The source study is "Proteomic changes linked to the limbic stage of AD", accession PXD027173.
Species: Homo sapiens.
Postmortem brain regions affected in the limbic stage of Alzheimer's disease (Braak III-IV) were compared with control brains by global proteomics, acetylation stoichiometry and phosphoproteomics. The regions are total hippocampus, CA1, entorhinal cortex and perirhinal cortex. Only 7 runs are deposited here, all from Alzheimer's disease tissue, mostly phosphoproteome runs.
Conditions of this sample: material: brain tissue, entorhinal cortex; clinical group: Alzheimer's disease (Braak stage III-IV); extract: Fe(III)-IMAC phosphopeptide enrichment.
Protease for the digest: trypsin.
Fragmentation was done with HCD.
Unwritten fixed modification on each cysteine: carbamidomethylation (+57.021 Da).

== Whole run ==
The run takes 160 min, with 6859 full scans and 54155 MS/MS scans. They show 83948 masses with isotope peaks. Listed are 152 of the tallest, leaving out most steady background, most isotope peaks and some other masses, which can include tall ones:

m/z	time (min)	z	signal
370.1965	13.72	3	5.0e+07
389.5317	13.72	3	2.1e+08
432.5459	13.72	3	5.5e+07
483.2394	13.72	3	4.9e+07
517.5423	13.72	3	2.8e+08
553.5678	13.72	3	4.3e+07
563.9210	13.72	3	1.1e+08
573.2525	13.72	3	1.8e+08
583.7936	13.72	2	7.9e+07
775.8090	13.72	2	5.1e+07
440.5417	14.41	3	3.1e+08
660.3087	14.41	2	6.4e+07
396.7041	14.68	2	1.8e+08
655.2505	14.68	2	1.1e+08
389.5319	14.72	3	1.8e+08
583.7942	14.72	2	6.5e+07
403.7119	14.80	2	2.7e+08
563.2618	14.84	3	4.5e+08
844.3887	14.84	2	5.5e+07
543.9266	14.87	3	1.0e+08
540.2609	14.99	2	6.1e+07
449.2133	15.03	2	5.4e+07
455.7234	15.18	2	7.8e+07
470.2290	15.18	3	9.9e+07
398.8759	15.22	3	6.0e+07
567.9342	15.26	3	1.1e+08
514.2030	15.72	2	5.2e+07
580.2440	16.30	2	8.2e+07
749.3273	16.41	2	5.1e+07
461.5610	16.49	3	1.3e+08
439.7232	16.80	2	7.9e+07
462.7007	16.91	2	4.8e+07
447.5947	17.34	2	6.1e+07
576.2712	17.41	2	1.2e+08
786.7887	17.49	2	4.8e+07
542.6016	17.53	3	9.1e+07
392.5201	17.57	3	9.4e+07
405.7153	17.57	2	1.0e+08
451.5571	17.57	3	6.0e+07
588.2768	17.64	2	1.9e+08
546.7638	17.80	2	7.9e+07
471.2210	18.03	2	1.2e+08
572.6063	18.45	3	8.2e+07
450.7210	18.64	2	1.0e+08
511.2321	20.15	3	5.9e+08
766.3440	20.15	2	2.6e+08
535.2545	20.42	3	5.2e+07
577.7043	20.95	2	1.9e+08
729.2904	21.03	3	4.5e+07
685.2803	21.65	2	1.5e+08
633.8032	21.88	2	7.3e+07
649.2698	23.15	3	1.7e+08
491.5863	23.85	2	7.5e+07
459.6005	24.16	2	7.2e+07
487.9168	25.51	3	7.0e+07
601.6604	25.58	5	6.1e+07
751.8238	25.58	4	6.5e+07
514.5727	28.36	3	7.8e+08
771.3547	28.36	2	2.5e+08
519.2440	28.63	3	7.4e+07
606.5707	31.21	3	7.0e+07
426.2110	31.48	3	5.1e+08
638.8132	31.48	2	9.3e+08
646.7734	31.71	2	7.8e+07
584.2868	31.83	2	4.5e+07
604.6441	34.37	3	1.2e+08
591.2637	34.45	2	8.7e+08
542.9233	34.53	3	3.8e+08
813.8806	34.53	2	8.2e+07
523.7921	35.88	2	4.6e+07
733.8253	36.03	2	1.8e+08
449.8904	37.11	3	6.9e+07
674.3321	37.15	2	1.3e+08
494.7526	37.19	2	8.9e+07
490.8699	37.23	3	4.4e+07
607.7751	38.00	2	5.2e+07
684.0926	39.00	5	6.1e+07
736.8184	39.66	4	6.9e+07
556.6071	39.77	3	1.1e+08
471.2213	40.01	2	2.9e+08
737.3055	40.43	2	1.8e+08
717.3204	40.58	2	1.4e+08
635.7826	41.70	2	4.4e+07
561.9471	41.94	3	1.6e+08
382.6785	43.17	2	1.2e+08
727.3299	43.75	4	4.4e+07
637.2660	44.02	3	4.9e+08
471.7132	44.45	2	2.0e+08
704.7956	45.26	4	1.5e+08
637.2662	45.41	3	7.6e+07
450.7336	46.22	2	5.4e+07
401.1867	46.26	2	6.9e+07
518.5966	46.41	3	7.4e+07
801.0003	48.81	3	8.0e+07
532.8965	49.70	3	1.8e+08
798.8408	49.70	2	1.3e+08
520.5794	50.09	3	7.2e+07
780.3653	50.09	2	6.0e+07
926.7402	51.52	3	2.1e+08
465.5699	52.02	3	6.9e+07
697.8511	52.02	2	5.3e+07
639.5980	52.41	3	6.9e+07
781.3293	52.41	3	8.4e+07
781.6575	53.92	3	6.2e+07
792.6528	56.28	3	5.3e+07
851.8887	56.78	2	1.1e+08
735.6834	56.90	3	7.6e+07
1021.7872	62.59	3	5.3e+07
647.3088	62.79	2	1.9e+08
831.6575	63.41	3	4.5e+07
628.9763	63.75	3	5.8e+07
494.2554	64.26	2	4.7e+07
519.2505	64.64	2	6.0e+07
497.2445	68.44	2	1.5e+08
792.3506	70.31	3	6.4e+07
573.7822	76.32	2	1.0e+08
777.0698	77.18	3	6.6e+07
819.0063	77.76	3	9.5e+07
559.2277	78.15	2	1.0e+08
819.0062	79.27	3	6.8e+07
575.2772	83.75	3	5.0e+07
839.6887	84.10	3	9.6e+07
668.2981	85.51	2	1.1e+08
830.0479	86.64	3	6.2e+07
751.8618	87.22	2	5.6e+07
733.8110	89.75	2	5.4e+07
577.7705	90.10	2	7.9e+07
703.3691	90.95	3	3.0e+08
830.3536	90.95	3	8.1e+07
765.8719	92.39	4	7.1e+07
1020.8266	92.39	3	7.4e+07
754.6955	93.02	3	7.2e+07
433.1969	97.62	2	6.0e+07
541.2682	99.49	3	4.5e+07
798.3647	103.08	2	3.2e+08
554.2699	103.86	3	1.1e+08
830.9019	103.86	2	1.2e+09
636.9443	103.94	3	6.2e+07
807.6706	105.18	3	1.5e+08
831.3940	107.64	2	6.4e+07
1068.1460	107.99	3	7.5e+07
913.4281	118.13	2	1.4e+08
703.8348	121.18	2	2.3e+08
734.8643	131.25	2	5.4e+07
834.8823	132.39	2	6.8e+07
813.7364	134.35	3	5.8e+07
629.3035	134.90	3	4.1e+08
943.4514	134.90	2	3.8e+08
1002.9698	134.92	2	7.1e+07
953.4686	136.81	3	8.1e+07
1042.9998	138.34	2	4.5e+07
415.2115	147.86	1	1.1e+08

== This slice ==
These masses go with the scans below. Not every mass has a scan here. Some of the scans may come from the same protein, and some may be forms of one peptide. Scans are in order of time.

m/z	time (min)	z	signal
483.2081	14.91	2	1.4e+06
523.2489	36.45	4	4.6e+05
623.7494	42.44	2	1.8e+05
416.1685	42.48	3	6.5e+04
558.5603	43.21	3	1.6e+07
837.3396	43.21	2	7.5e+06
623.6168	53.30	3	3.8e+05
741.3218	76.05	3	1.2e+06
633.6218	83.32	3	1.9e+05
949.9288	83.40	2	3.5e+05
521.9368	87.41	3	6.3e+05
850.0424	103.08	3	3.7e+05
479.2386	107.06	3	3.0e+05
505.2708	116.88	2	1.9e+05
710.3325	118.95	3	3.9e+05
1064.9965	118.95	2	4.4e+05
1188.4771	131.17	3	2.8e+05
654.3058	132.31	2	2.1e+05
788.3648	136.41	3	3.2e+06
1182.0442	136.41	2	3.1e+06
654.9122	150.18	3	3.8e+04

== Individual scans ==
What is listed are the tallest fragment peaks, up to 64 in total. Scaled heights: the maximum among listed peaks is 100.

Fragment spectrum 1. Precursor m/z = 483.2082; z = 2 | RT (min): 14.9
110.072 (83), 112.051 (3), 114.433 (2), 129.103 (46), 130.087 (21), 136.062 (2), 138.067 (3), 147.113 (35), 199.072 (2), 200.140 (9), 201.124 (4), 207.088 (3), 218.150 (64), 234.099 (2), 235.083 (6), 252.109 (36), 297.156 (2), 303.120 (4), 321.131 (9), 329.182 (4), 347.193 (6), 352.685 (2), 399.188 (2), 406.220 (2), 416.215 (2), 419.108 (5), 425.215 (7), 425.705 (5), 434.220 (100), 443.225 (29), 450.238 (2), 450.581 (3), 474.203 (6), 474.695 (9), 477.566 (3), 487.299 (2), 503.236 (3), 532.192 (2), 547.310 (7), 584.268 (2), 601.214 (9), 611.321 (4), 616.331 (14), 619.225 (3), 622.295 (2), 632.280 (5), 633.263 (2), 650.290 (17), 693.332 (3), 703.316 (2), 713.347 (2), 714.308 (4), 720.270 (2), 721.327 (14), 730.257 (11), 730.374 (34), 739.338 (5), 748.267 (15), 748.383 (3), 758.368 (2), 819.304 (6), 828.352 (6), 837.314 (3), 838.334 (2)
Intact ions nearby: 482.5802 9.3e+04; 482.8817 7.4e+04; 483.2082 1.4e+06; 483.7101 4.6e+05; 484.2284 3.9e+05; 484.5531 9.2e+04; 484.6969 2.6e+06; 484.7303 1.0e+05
Marked peaks: 147.113 is y1, 218.150 is y2, 347.193 is y3, 547.310 is y5, 714.308 is y6, 828.352 is y7, 252.109 is b2, 419.108 is b3, 532.192 is b4, 619.225 is b5, 748.267 is b6, 819.304 is b7, 129.103 is y1-18, 130.087 is y1-17, 200.140 is y2-18, 201.124 is y2-17, 329.182 is y3-18, 416.215 is y4-18, 616.331 is y6-98, 730.374 is y7-98, 234.099 is b2-18, 235.083 is b2-17, 321.131 is b3-98, 601.214 is b5-18, 650.290 is b6-98, 730.257 is b6-18, 721.327 is b7-98, 720.270 is a6, 474.203 is prec-18(2+), 474.695 is prec-17(2+), 110.072 is imm H
Ranking:
- HNS(ph)ISEAK, probability 0.99

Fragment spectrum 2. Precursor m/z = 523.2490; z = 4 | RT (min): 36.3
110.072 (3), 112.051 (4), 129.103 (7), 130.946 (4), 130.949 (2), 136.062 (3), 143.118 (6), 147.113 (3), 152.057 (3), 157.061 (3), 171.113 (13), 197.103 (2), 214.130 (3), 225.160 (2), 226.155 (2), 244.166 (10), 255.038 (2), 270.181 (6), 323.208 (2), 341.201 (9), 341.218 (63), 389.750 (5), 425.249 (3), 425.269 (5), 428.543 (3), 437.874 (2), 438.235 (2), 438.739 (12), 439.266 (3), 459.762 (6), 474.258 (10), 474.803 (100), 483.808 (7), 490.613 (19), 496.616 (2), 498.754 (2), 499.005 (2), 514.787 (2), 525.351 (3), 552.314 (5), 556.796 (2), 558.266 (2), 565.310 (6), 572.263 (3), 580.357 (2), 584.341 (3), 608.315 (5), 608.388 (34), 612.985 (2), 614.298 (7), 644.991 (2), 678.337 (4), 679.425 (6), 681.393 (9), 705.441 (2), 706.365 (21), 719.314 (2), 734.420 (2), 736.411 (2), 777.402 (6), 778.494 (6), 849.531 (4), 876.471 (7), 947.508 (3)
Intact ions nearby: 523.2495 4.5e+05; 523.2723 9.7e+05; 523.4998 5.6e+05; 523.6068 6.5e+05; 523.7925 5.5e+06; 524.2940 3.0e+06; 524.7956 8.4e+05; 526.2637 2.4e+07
Marked peaks: 147.113 is y1, 244.166 is y2, 584.341 is y5, 681.393 is y6, 341.201 is y6(2+), 425.249 is y8(2+), 255.038 is b2, 129.103 is y1-18, 226.155 is y2-18, 734.420 is y7-18, 157.061 is b2-98, 572.263 is b11-98(2+), 498.754 is prec-98(4+), 110.072 is imm H, 499.005 is prec-98(4+) M+1
Ranking:
- SS(ph)PESASHQLHPAPPDKPK, probability 0.60
- S(ph)SPESASHQLHPAPPDKPK, probability 0.20

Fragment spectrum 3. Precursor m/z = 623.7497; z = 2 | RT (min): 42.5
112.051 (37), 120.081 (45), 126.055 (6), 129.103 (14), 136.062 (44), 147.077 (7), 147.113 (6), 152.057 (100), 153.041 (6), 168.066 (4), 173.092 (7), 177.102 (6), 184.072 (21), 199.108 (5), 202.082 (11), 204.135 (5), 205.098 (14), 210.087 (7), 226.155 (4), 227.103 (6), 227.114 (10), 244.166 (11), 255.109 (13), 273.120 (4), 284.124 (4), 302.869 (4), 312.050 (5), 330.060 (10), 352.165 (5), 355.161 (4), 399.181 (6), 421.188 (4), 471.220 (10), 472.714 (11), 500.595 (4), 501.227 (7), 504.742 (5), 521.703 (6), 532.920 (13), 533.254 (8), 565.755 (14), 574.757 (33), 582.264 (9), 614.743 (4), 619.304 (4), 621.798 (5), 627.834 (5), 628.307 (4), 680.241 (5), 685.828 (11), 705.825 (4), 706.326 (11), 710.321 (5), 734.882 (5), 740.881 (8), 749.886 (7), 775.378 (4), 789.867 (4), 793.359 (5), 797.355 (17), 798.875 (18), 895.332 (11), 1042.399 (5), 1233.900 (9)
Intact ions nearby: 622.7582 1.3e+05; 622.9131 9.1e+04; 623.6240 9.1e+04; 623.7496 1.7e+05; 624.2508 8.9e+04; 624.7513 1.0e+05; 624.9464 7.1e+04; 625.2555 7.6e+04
Marked peaks: 147.113 is y1, 204.135 is y2, 680.241 is y6, 895.332 is y8, 1042.399 is y9, 521.703 is y9(2+), 205.098 is b2, 352.165 is b3, 129.103 is y1-18, 582.264 is y6-98, 710.321 is y7-98, 797.355 is y8-98, 399.181 is y8-98(2+), 472.714 is y9-98(2+), 501.227 is y10-98(2+), 421.188 is b4-18, 177.102 is a2, 574.757 is prec-98(2+), 614.743 is prec-18(2+), 120.081 is imm F
Ranking:
- FGFSQDS(ph)GHGK, probability 0.98

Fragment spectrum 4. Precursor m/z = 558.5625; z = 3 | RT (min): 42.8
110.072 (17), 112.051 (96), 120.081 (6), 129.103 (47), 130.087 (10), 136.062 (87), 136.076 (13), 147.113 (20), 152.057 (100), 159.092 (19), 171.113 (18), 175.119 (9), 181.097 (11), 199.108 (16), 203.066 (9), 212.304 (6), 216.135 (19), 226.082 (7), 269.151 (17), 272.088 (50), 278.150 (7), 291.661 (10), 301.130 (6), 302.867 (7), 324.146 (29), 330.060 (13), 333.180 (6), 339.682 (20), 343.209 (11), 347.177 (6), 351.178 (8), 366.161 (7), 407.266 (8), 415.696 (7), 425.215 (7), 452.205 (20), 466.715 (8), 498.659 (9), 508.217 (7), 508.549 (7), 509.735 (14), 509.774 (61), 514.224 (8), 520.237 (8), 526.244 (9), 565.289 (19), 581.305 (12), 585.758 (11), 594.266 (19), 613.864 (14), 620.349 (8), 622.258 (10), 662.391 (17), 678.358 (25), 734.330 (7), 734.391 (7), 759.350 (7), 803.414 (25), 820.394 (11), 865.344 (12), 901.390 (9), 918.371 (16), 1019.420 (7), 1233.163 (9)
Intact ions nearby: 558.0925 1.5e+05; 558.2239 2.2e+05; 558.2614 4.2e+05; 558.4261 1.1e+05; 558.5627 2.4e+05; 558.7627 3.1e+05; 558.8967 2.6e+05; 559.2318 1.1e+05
Marked peaks: 324.146 is b2, 452.205 is b3, 565.289 is b4, 347.177 is b5(2+), 594.266 is b9(2+), 203.066 is y2-98, 585.758 is b9-17(2+), 110.072 is imm H, 159.092 is imm W
Ranking:
- WHQLQNENHVSS(ph)D, probability 0.55
- WHQLQNENHVS(ph)SD, probability 0.35

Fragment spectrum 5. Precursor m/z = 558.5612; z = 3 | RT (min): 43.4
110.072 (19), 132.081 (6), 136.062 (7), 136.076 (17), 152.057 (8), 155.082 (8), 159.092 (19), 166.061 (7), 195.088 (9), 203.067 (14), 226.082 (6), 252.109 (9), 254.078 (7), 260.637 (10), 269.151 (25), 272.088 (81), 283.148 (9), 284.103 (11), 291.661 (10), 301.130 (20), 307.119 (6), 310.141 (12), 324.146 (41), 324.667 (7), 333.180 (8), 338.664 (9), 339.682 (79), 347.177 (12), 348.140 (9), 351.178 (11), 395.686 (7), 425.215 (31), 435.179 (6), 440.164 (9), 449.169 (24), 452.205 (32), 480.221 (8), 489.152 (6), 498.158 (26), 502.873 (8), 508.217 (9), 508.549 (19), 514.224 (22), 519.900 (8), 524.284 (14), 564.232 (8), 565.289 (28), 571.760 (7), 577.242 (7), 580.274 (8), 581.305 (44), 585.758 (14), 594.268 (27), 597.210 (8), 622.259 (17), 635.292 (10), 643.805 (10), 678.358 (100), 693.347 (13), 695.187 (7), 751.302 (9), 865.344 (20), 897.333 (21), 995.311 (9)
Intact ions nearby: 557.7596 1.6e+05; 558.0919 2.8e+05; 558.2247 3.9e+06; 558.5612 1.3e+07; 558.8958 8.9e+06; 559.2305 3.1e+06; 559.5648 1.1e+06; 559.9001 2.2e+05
Marked peaks: 324.146 is b2, 452.205 is b3, 565.289 is b4, 283.148 is b4(2+), 693.347 is b5, 347.177 is b5(2+), 594.268 is b9(2+), 643.805 is b10(2+), 203.067 is y2-98, 435.179 is b3-17, 338.664 is b5-17(2+), 395.686 is b6-17(2+), 585.758 is b9-17(2+), 635.292 is b10-17(2+), 351.178 is int. NHV, 480.221 is int. ENHV, 110.072 is imm H, 159.092 is imm W
Ranking:
- WHQLQNENHVSS(ph)D, probability 0.65
- WHQLQNENHVS(ph)SD, probability 0.25
Another precursor seems to contribute: YHGHS(ph)MSDPGVSYR/3 at m/z 558.22, with 301.130 is b2, 425.215 is y3, 524.284 is y4, 581.305 is y5, 678.358 is y6, 995.311 is b8

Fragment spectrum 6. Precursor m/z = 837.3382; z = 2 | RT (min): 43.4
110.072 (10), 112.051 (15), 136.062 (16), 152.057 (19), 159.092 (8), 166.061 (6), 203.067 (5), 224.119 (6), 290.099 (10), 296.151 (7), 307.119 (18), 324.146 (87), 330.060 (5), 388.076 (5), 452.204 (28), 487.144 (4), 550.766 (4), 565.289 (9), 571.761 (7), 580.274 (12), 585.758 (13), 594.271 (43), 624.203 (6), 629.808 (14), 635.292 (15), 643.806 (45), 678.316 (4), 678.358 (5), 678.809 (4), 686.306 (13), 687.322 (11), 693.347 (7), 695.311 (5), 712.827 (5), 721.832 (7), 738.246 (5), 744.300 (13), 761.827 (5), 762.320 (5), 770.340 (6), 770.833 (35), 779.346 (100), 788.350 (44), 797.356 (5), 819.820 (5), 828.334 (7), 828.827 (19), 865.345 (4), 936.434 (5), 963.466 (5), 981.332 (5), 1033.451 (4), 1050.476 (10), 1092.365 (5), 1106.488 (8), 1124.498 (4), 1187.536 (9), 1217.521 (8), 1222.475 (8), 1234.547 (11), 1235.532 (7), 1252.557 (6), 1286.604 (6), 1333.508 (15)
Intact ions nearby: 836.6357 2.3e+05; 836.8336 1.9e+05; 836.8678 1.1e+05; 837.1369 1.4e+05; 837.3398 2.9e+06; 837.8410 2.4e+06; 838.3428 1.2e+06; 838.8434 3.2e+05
Marked peaks: 388.076 is y3, 487.144 is y4, 624.203 is y5, 738.246 is y6, 981.332 is y8, 1222.475 is y10, 744.300 is y12(2+), 324.146 is b2, 452.204 is b3, 565.289 is b4, 693.347 is b5, 936.434 is b7, 1050.476 is b8, 1187.536 is b9, 594.271 is b9(2+), 1286.604 is b10, 643.806 is b10(2+), 687.322 is b11(2+), 203.067 is y2-98, 290.099 is y3-98, 1092.365 is y9-17, 1124.498 is y10-98, 1252.557 is y11-98, 1333.508 is y11-17, 695.311 is y12-98(2+), 1033.451 is b8-17, 585.758 is b9-17(2+), 635.292 is b10-17(2+), 678.316 is b11-18(2+), 678.809 is b11-17(2+), 721.832 is b12-98(2+), 296.151 is a2, 788.350 is prec-98(2+), 828.334 is prec-18(2+), 828.827 is prec-17(2+), 110.072 is imm H, 159.092 is imm W
Ranking:
- WHQLQNENHVSS(ph)D, probability 0.65
- WHQLQNENHVS(ph)SD, probability 0.30

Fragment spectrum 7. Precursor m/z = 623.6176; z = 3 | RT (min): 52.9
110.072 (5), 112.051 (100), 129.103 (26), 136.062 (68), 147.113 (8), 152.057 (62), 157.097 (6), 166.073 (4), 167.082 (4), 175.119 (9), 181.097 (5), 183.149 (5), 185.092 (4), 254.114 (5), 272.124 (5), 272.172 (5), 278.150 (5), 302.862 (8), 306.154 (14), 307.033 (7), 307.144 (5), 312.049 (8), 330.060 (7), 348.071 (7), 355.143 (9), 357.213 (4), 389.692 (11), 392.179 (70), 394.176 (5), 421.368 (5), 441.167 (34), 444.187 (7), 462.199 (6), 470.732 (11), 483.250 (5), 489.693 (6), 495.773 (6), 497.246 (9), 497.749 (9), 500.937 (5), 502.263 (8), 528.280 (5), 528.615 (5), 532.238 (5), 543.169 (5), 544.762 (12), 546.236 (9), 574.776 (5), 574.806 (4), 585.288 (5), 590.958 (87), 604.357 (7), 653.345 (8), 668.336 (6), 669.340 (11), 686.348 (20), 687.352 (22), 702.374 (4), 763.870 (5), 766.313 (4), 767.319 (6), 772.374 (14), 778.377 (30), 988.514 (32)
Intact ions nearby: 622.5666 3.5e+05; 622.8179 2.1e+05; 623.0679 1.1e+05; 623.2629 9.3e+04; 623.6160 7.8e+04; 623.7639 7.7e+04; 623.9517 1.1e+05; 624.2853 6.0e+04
Marked peaks: 147.113 is y1, 307.144 is y2, 394.176 is y3, 778.377 is y7, 389.692 is y7(2+), 988.514 is y9, 355.143 is b5(2+), 441.167 is b7(2+), 489.693 is b8(2+), 546.236 is b9(2+), 129.103 is y1-18, 306.154 is b5-98(2+), 392.179 is b7-98(2+), 497.246 is b9-98(2+), 590.958 is prec-98(3+), 254.114 is int. PSS-18, 272.124 is int. PSS, 444.187 is int. RDGD, 497.749 is b9-98(2+) M+1
Ranking:
- RNS(ph)RDGDPLPSSLSCK, probability 0.99

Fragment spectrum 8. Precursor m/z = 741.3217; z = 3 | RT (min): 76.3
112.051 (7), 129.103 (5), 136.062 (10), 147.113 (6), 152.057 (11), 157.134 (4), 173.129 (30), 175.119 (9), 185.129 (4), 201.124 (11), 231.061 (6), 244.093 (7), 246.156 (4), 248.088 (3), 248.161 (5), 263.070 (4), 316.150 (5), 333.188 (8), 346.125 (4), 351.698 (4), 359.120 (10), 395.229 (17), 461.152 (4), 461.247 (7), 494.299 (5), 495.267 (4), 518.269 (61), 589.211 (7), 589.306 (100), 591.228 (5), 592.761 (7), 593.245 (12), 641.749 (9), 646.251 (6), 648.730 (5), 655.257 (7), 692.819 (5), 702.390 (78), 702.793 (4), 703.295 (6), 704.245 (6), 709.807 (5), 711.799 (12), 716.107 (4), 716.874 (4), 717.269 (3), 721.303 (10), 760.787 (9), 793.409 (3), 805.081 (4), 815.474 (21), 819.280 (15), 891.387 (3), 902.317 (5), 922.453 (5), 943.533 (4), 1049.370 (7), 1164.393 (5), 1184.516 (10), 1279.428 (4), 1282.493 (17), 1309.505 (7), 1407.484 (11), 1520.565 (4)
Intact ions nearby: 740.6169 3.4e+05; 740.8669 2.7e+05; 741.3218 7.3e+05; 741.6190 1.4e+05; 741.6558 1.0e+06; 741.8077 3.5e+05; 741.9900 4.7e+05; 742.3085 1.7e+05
Marked peaks: 175.119 is y1, 246.156 is y2, 333.188 is y3, 461.247 is y4, 518.269 is y5, 589.306 is y6, 702.390 is y7, 351.698 is y7(2+), 815.474 is y8, 943.533 is y9, 819.280 is b6, 1049.370 is b8, 1164.393 is b9, 1279.428 is b10, 1407.484 is b11, 704.245 is b11(2+), 1520.565 is b12, 760.787 is b12(2+), 593.245 is b5-98, 721.303 is b6-98, 902.317 is b7-18, 591.228 is b10-98(2+), 1309.505 is b11-98, 655.257 is b11-98(2+), 711.799 is b12-98(2+), 157.134 is int. IA-28, 185.129 is int. IA, 231.061 is int. DD, 244.093 is int. DQ, 346.125 is int. TED, 359.120 is int. DDQ, 461.152 is int. TEDD
Ranking:
- S(ph)RTS(ph)VQTEDDQLIAGQSAR, probability 0.50
- SRT(ph)S(ph)VQTEDDQLIAGQSAR, probability 0.30
- S(ph)RT(ph)SVQTEDDQLIAGQSAR, probability 0.20

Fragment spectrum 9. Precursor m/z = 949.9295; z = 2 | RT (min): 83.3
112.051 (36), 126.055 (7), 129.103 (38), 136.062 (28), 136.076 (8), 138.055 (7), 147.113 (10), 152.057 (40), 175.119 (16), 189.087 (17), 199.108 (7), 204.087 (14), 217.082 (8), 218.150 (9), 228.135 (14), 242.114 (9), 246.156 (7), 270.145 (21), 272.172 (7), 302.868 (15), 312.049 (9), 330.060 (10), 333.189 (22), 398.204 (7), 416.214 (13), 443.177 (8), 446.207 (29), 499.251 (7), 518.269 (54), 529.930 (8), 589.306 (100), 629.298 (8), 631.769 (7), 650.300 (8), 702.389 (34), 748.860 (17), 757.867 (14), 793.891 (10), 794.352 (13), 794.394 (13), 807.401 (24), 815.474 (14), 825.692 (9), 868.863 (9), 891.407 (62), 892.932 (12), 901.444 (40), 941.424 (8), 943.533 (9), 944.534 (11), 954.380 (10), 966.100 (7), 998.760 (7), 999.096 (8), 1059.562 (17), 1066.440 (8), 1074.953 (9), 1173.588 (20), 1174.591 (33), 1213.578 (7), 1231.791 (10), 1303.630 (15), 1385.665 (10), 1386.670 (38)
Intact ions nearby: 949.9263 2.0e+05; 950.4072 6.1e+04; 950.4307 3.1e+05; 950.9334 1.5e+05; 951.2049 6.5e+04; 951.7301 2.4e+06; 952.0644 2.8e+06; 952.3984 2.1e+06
Marked peaks: 175.119 is y1, 246.156 is y2, 333.189 is y3, 518.269 is y5, 589.306 is y6, 702.389 is y7, 815.474 is y8, 943.533 is y9, 1173.588 is y11, 189.087 is b2, 416.214 is b4, 1385.665 is y13-98, 270.145 is b3-18, 398.204 is b4-18, 499.251 is b5-98, 941.424 is prec-17(2+)
Ranking:
- TSVQT(ph)EDDQLIAGQSAR, probability 0.99

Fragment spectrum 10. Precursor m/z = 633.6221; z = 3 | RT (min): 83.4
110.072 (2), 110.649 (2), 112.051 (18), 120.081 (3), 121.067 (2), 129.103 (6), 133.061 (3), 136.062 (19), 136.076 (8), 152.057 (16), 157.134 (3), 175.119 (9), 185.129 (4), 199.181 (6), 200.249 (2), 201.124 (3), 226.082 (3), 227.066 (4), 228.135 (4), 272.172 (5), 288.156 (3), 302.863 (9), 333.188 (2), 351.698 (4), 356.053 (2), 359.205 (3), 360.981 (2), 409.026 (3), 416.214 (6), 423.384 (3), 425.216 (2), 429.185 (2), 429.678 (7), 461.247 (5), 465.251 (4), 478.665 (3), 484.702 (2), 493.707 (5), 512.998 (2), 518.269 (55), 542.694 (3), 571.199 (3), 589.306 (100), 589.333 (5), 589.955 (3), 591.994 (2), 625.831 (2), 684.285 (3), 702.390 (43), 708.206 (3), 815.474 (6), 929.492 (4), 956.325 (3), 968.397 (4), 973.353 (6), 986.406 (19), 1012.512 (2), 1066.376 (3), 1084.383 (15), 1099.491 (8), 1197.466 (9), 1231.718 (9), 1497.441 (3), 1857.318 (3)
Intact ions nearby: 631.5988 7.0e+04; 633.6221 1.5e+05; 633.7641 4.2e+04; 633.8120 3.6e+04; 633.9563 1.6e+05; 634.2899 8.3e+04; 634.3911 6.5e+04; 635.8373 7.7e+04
Same neutral mass as scan 9, in a different charge state and at about the same time. Shared peaks include that scan's b4, y1, y3, y5, y6, y7 and y8.
Marked peaks: 175.119 is y1, 333.188 is y3, 461.247 is y4, 518.269 is y5, 589.306 is y6, 702.390 is y7, 351.698 is y7(2+), 815.474 is y8, 288.156 is b3, 416.214 is b4, 956.325 is b8, 1084.383 is b9, 1197.466 is b10, 986.406 is b9-98, 1066.376 is b9-18, 1099.491 is b10-98, 157.134 is int. IA-28, 185.129 is int. IA, 228.135 is int. VQ
Ranking:
- TSVQT(ph)EDDQLIAGQSAR, probability 0.98

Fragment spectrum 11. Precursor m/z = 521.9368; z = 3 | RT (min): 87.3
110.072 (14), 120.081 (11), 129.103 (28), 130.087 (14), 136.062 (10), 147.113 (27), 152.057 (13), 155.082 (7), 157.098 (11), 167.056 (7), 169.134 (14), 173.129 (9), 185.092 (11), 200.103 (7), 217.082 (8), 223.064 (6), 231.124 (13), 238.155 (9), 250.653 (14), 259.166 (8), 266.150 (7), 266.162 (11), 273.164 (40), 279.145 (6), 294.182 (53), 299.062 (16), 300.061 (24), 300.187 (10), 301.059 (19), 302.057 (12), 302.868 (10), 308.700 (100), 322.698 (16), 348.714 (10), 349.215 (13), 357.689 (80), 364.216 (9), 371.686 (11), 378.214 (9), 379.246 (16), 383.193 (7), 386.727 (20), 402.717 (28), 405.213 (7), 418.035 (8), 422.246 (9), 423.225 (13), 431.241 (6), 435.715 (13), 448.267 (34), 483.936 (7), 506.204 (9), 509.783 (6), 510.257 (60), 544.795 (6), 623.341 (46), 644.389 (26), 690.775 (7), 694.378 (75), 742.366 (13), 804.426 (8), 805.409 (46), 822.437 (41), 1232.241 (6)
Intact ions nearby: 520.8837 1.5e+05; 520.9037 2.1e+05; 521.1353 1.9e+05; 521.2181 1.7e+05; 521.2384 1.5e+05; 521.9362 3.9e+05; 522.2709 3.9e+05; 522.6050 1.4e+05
Marked peaks: 147.113 is y1, 294.182 is y2, 423.225 is y3, 510.257 is y4, 623.341 is y5, 694.378 is y6, 822.437 is y7, 509.783 is y9(2+), 266.162 is b2, 379.246 is b3, 742.366 is b6, 371.686 is b6(2+), 435.715 is b7(2+), 129.103 is y1-18, 130.087 is y1-17, 405.213 is y3-18, 804.426 is y7-18, 805.409 is y7-17, 402.717 is y7-18(2+), 448.267 is b4-98, 273.164 is b5-98(2+), 644.389 is b6-98, 322.698 is b6-98(2+), 386.727 is b7-98(2+), 422.246 is b8-98(2+), 200.103 is int. QA, 217.082 is int. SE, 110.072 is imm H, 120.081 is imm F
Ranking:
- KHIS(ph)PVQALSEFK, probability 0.99

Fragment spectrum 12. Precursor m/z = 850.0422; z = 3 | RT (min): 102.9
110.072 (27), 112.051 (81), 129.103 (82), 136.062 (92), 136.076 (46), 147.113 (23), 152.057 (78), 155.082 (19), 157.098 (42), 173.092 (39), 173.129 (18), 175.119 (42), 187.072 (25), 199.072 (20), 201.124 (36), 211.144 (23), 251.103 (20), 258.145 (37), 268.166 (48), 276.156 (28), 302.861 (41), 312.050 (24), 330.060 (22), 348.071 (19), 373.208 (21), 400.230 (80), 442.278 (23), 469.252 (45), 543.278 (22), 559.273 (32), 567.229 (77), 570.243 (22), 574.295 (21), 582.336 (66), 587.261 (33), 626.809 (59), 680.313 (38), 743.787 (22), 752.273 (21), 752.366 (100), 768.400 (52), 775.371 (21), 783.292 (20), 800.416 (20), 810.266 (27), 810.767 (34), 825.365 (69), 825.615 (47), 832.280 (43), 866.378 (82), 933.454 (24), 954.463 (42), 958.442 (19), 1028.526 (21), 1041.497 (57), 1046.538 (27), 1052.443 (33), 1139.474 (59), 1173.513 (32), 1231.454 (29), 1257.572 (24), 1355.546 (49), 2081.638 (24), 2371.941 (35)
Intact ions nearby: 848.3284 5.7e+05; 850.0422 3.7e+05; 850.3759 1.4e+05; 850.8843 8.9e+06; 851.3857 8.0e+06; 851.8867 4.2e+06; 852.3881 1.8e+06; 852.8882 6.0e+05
Marked peaks: 175.119 is y1, 400.230 is y3, 567.229 is y4, 680.313 is y5, 866.378 is y7, 1052.443 is y9, 1139.474 is y10, 570.243 is y10(2+), 1355.546 is y12, 173.092 is b2, 373.208 is b4, 933.454 is b10, 1046.538 is b11, 469.252 is y4-98, 582.336 is y5-98, 768.400 is y7-98, 954.463 is y9-98, 1041.497 is y10-98, 1257.572 is y12-98, 155.082 is b2-18, 268.166 is b3-18, 543.278 is b6-18, 800.416 is b9-18, 1028.526 is b11-18, 173.129 is int. LS-28, 187.072 is int. GE, 201.124 is int. LS, 258.145 is int. SGL
Ranking:
- ATLSSTSGLDLM(ox)SESGEGEIS(ph)PQR, probability 0.99

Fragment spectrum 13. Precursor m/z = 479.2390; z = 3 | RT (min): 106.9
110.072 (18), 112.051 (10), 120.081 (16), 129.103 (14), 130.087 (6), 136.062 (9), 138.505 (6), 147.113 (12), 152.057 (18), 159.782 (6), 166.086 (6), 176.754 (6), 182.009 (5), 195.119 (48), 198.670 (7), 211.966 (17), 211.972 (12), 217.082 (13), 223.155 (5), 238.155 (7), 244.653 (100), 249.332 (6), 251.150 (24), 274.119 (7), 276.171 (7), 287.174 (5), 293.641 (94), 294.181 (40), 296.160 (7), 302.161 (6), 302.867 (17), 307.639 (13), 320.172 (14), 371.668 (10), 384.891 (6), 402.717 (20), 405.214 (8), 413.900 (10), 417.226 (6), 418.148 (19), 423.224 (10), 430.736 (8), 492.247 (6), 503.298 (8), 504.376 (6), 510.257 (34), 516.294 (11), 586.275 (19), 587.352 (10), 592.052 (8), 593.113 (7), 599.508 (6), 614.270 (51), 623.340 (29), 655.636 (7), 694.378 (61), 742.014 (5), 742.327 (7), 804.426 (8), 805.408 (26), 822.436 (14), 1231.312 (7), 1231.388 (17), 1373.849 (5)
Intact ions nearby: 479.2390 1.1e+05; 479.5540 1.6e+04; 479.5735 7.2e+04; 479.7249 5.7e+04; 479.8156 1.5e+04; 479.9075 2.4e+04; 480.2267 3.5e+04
Against scan 11, the neutral mass is about 128.09 Da lighter. Recurring here: scan 11's y1, y2, y3, y4, y5, y6 and y7. Shifted by that mass, divided by the ion's charge: that scan's b3 to 251.150 (b2 here), b6 to 614.270 (b5 here), b6(2+) to 307.639 (b5(2+) here), b7(2+) to 371.668 (b6(2+) here).
Marked peaks: 147.113 is y1, 294.181 is y2, 423.224 is y3, 510.257 is y4, 623.340 is y5, 694.378 is y6, 822.436 is y7, 251.150 is b2, 418.148 is b3, 614.270 is b5, 307.639 is b5(2+), 742.327 is b6, 371.668 is b6(2+), 129.103 is y1-18, 130.087 is y1-17, 276.171 is y2-18, 405.214 is y3-18, 492.247 is y4-18, 804.426 is y7-18, 805.408 is y7-17, 402.717 is y7-18(2+), 320.172 is b3-98, 417.226 is b4-98, 516.294 is b5-98, 223.155 is a2, 586.275 is a5, 217.082 is int. SE, 110.072 is imm H, 120.081 is imm F
Ranking:
- HIS(ph)PVQALSEFK, probability 0.99

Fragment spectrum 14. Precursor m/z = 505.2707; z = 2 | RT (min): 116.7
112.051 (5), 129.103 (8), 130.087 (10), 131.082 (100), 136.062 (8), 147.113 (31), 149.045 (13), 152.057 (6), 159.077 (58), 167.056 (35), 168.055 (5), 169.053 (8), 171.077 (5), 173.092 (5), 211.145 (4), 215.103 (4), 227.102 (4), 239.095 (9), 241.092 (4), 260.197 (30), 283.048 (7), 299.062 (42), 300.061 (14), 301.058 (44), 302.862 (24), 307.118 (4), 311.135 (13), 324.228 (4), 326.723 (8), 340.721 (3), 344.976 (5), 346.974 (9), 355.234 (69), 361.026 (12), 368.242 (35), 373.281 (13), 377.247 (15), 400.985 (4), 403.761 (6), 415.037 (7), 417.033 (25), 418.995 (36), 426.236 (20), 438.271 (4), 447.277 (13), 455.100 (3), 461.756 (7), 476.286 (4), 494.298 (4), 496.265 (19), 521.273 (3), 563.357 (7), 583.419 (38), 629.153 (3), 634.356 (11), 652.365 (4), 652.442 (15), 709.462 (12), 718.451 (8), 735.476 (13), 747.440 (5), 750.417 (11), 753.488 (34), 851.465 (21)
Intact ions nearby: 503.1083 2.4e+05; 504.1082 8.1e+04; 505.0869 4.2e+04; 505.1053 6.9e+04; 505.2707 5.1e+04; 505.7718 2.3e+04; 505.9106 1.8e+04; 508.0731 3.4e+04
Marked peaks: 147.113 is y1, 260.197 is y2, 373.281 is y3, 583.419 is y5, 750.417 is y6, 851.465 is y7, 426.236 is y7(2+), 461.756 is y8(2+), 159.077 is b2, 129.103 is y1-18, 130.087 is y1-17, 652.442 is y6-98, 326.723 is y6-98(2+), 753.488 is y7-98, 377.247 is y7-98(2+), 652.365 is b7-98, 131.082 is a2, 496.265 is prec-18(2+), 173.092 is int. AT, 211.145 is int. PI, 324.228 is int. PII
Ranking:
- SATS(ph)PIILK, probability 0.99

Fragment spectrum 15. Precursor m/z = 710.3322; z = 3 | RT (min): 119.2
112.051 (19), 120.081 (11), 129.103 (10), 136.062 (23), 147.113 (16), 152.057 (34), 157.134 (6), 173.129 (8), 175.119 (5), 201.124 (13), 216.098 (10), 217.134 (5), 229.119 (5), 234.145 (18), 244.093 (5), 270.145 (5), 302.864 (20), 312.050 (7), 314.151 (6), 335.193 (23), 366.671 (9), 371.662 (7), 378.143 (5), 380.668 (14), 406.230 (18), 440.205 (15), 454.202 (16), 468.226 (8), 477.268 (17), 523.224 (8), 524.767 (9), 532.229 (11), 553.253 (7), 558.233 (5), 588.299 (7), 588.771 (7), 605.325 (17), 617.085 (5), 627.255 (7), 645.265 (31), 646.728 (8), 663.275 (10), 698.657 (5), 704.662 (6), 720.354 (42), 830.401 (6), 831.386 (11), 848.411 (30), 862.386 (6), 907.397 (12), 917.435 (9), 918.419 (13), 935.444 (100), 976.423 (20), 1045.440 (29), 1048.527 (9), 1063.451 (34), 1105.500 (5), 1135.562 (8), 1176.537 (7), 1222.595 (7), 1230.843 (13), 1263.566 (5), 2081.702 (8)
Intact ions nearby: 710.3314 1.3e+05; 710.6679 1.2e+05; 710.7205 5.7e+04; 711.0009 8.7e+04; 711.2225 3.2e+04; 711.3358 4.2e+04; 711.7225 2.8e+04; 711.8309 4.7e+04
Marked peaks: 147.113 is y1, 234.145 is y2, 335.193 is y3, 406.230 is y4, 477.268 is y5, 605.325 is y6, 720.354 is y7, 848.411 is y8, 935.444 is y9, 468.226 is y9(2+), 1048.527 is y10, 524.767 is y10(2+), 1135.562 is y11, 1222.595 is y12, 378.143 is b3, 663.275 is b6, 907.397 is b8, 129.103 is y1-18, 588.299 is y6-17, 830.401 is y8-18, 831.386 is y8-17, 917.435 is y9-18, 918.419 is y9-17, 558.233 is b5-18, 645.265 is b6-18, 976.423 is b9-18, 1063.451 is b10-18, 1176.537 is b11-18, 1263.566 is b12-18, 704.662 is prec-17(3+), 173.129 is int. SL-28, 201.124 is int. SL, 216.098 is int. SQ, 244.093 is int. QD, 120.081 is imm F
Ranking:
- LPS(ph)PTSPFSSLSQDQAATSK, probability 0.98

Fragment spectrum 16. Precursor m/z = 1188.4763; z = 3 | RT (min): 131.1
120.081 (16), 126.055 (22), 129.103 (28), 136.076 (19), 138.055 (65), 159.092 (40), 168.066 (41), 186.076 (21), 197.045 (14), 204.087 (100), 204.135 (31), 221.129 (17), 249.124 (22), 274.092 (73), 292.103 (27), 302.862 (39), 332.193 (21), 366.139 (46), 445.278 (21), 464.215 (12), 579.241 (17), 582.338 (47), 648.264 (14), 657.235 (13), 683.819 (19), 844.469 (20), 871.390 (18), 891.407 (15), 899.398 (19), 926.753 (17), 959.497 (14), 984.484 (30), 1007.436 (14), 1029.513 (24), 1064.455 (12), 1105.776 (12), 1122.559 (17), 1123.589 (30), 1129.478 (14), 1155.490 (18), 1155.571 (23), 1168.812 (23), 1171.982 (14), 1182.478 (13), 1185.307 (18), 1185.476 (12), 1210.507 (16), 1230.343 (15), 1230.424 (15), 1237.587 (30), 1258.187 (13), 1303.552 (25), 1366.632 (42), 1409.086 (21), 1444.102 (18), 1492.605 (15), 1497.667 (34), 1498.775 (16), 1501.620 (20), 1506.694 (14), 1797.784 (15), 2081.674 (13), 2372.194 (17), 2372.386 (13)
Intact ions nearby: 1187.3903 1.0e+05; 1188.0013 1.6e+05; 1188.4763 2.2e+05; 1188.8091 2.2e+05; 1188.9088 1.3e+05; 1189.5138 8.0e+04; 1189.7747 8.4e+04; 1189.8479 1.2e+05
Marked peaks: 204.135 is y2, 332.193 is y3, 445.278 is y4, 582.338 is y5, 844.469 is y7, 959.497 is y8, 1122.559 is y9, 1237.587 is y10, 1366.632 is y11, 683.819 is y11(2+), 1497.667 is y12, 1797.784 is y15, 899.398 is y15(2+), 1007.436 is y17(2+), 1064.455 is y18(2+), 1210.507 is y20(2+), 1409.086 is y24(2+), 1492.605 is y25(2+), 249.124 is b2, 464.215 is b4, 579.241 is b5, 129.103 is y1-18, 648.264 is b6-98, 221.129 is a2, 1155.490 is prec-98(3+), 1182.478 is prec-17(3+), 120.081 is imm F, 136.076 is imm Y, 159.092 is imm W
Ranking:
- FTSQDS(ph)PDGQYENSEGGWMEDYDYVHLQGK with an M+1 precursor, probability 0.95

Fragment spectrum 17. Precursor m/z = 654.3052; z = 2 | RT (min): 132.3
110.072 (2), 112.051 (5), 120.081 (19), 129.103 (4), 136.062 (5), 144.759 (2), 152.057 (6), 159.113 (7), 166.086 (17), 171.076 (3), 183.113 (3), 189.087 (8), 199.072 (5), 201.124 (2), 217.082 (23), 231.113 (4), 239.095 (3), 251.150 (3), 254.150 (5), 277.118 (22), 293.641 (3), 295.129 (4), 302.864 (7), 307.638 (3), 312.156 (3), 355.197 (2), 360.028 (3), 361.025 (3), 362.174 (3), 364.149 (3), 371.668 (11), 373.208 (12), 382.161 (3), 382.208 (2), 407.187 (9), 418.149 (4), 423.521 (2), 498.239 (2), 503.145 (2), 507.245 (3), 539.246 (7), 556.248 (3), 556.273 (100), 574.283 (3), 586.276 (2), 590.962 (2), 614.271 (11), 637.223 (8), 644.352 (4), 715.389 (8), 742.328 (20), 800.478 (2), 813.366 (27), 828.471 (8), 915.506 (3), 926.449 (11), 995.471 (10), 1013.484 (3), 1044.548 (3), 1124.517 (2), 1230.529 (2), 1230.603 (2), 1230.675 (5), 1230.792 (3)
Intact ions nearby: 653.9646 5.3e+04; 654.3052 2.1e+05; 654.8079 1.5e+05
Compared with scan 13, this peptide measures about 128.10 Da lighter. The peaks in common include that scan's b2, b3, b5, b5(2+), b6 and b6(2+). Moved by the same mass: scan 13's y2 to 166.086 (y1 here), y3 to 295.129 (y2 here), y4 to 382.161 (y3 here).
Marked peaks: 166.086 is y1, 295.129 is y2, 382.161 is y3, 251.150 is b2, 418.149 is b3, 614.271 is b5, 307.638 is b5(2+), 742.328 is b6, 371.668 is b6(2+), 813.366 is b7, 407.187 is b7(2+), 926.449 is b8, 1013.484 is b9, 507.245 is b9(2+), 277.118 is y2-18, 364.149 is y3-18, 644.352 is b6-98, 715.389 is b7-98, 828.471 is b8-98, 915.506 is b9-98, 995.471 is b9-18, 498.239 is b9-18(2+), 1044.548 is b10-98, 1124.517 is b10-18, 586.276 is a5, 183.113 is int. LS-18, 189.087 is int. SE-28, 199.072 is int. SE-18, 201.124 is int. LS, 217.082 is int. SE, 110.072 is imm H, 120.081 is imm F
Ranking:
- HIS(ph)PVQALSEF, probability 0.99

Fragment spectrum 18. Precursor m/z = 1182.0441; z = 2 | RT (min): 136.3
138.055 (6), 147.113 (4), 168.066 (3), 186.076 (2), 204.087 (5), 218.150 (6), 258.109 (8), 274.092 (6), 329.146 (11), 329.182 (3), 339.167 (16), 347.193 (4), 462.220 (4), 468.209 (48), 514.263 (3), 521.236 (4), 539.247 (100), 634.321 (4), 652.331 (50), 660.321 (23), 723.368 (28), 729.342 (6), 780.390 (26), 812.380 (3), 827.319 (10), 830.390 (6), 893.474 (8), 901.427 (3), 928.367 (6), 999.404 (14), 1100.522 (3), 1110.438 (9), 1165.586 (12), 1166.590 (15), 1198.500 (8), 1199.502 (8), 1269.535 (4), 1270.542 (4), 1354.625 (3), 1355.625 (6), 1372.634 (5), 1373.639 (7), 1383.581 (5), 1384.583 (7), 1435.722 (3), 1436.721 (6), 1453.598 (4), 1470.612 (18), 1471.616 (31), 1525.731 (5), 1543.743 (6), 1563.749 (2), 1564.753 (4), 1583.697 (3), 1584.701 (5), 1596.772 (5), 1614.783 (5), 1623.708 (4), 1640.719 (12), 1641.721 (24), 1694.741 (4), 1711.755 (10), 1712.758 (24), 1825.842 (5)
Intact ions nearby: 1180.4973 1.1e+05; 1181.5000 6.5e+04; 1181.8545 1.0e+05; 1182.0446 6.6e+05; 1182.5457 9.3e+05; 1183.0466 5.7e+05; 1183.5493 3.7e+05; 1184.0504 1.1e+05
Marked peaks: 147.113 is y1, 218.150 is y2, 347.193 is y3, 462.220 is y4, 660.321 is y6, 827.319 is y7, 928.367 is y8, 999.404 is y9, 1198.500 is y11, 1269.535 is y12, 1383.581 is y13, 1470.612 is y14, 1583.697 is y15, 1640.719 is y16, 1711.755 is y17, 339.167 is b3, 468.209 is b4, 539.247 is b5, 652.331 is b6, 723.368 is b7, 780.390 is b8, 893.474 is b9, 1165.586 is b12, 1435.722 is b15, 329.182 is y3-18, 729.342 is y7-98, 830.390 is y8-98, 901.427 is y9-98, 1110.438 is y10-17, 1100.522 is y11-98, 1372.634 is y14-98, 1453.598 is y14-17, 1694.741 is y17-17, 521.236 is b5-18, 634.321 is b6-18, 258.109 is int. QE, 329.146 is int. QEA, 1166.590 is b12 M+1, 1199.502 is y11 M+1, 1270.542 is y12 M+1, 1373.639 is y14-98 M+1, 1384.583 is y13 M+1, 1471.616 is y14 M+1
Ranking:
- (pyro)-QVQEAIAGISNAAQATS(ph)PTDEAK, probability 0.99

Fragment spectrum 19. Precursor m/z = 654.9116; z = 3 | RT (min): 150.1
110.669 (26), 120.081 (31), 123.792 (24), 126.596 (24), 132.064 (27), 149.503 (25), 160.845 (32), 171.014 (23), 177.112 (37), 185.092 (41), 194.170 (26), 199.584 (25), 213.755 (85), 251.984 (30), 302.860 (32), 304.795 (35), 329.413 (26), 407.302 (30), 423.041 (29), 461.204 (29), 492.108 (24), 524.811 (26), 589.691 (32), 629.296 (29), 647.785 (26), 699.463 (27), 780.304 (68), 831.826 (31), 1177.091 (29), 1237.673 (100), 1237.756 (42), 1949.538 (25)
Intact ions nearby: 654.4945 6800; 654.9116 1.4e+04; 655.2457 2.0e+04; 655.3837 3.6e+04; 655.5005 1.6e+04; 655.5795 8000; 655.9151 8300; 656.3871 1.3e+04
Marked peaks: nothing assigned
Ranking: not identified

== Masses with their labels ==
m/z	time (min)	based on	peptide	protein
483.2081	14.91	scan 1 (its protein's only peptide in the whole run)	HNS(ph)ISEAK	PLCB3 (rests on one peptide)
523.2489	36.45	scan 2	SS(ph)PESASHQLHPAPPDKPK (site uncertain)	LZTS1
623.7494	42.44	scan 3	FGFSQDS(ph)GHGK	LZTS1
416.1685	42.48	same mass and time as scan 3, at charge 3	FGFSQDS(ph)GHGK	LZTS1
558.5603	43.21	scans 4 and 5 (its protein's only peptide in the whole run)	WHQLQNENHVSS(ph)D (site uncertain)	RPH3A (rests on one peptide)
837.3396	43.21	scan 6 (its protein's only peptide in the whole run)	WHQLQNENHVSS(ph)D (site uncertain)	RPH3A (rests on one peptide)
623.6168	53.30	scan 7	RNS(ph)RDGDPLPSSLSCK	MVD
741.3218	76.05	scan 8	S(ph)RTS(ph)VQTEDDQLIAGQSAR (site uncertain)	CTNNA2 (or a close relative)
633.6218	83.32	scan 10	TSVQT(ph)EDDQLIAGQSAR	CTNNA2 (or a close relative)
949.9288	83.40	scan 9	TSVQT(ph)EDDQLIAGQSAR	CTNNA2 (or a close relative)
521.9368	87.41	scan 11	KHIS(ph)PVQALSEFK	CTNNA2
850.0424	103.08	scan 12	ATLSSTSGLDLM(ox)SESGEGEIS(ph)PQR	LMO7
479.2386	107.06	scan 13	HIS(ph)PVQALSEFK	CTNNA2
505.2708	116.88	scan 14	SATS(ph)PIILK	CTNNA2
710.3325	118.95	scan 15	LPS(ph)PTSPFSSLSQDQAATSK	LMO7
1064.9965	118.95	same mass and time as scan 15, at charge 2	LPS(ph)PTSPFSSLSQDQAATSK	LMO7
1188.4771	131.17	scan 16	FTSQDS(ph)PDGQYENSEGGWMEDYDYVHLQGK with an M+1 precursor	BCAR1
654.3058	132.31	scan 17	HIS(ph)PVQALSEF	CTNNA2
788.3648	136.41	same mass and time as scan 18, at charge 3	(pyro)-QVQEAIAGISNAAQATS(ph)PTDEAK	CTNNA2
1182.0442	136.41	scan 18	(pyro)-QVQEAIAGISNAAQATS(ph)PTDEAK	CTNNA2
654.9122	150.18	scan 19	no label	-

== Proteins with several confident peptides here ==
- Scans 2 and 3: 2 peptides of Leucine zipper putative tumor suppressor 1 (LZTS1, Q9Y250). These scans cover residues 44-54 and 140-158 of its 596 residues.
- Scans 8, 9, 10, 11, 13, 14, 17 and 18: 7 peptides of Catenin alpha-2 (CTNNA2, P26232). These scans cover residues 3-11, 246-268, 651-669 and 936-948 of its 953 residues. 2 of the peptides could also come from a close relative.
- Scans 12 and 15: 2 peptides of LIM domain only protein 7 (LMO7, Q8WWI1). These scans cover residues 986-1029 of its 1683 residues.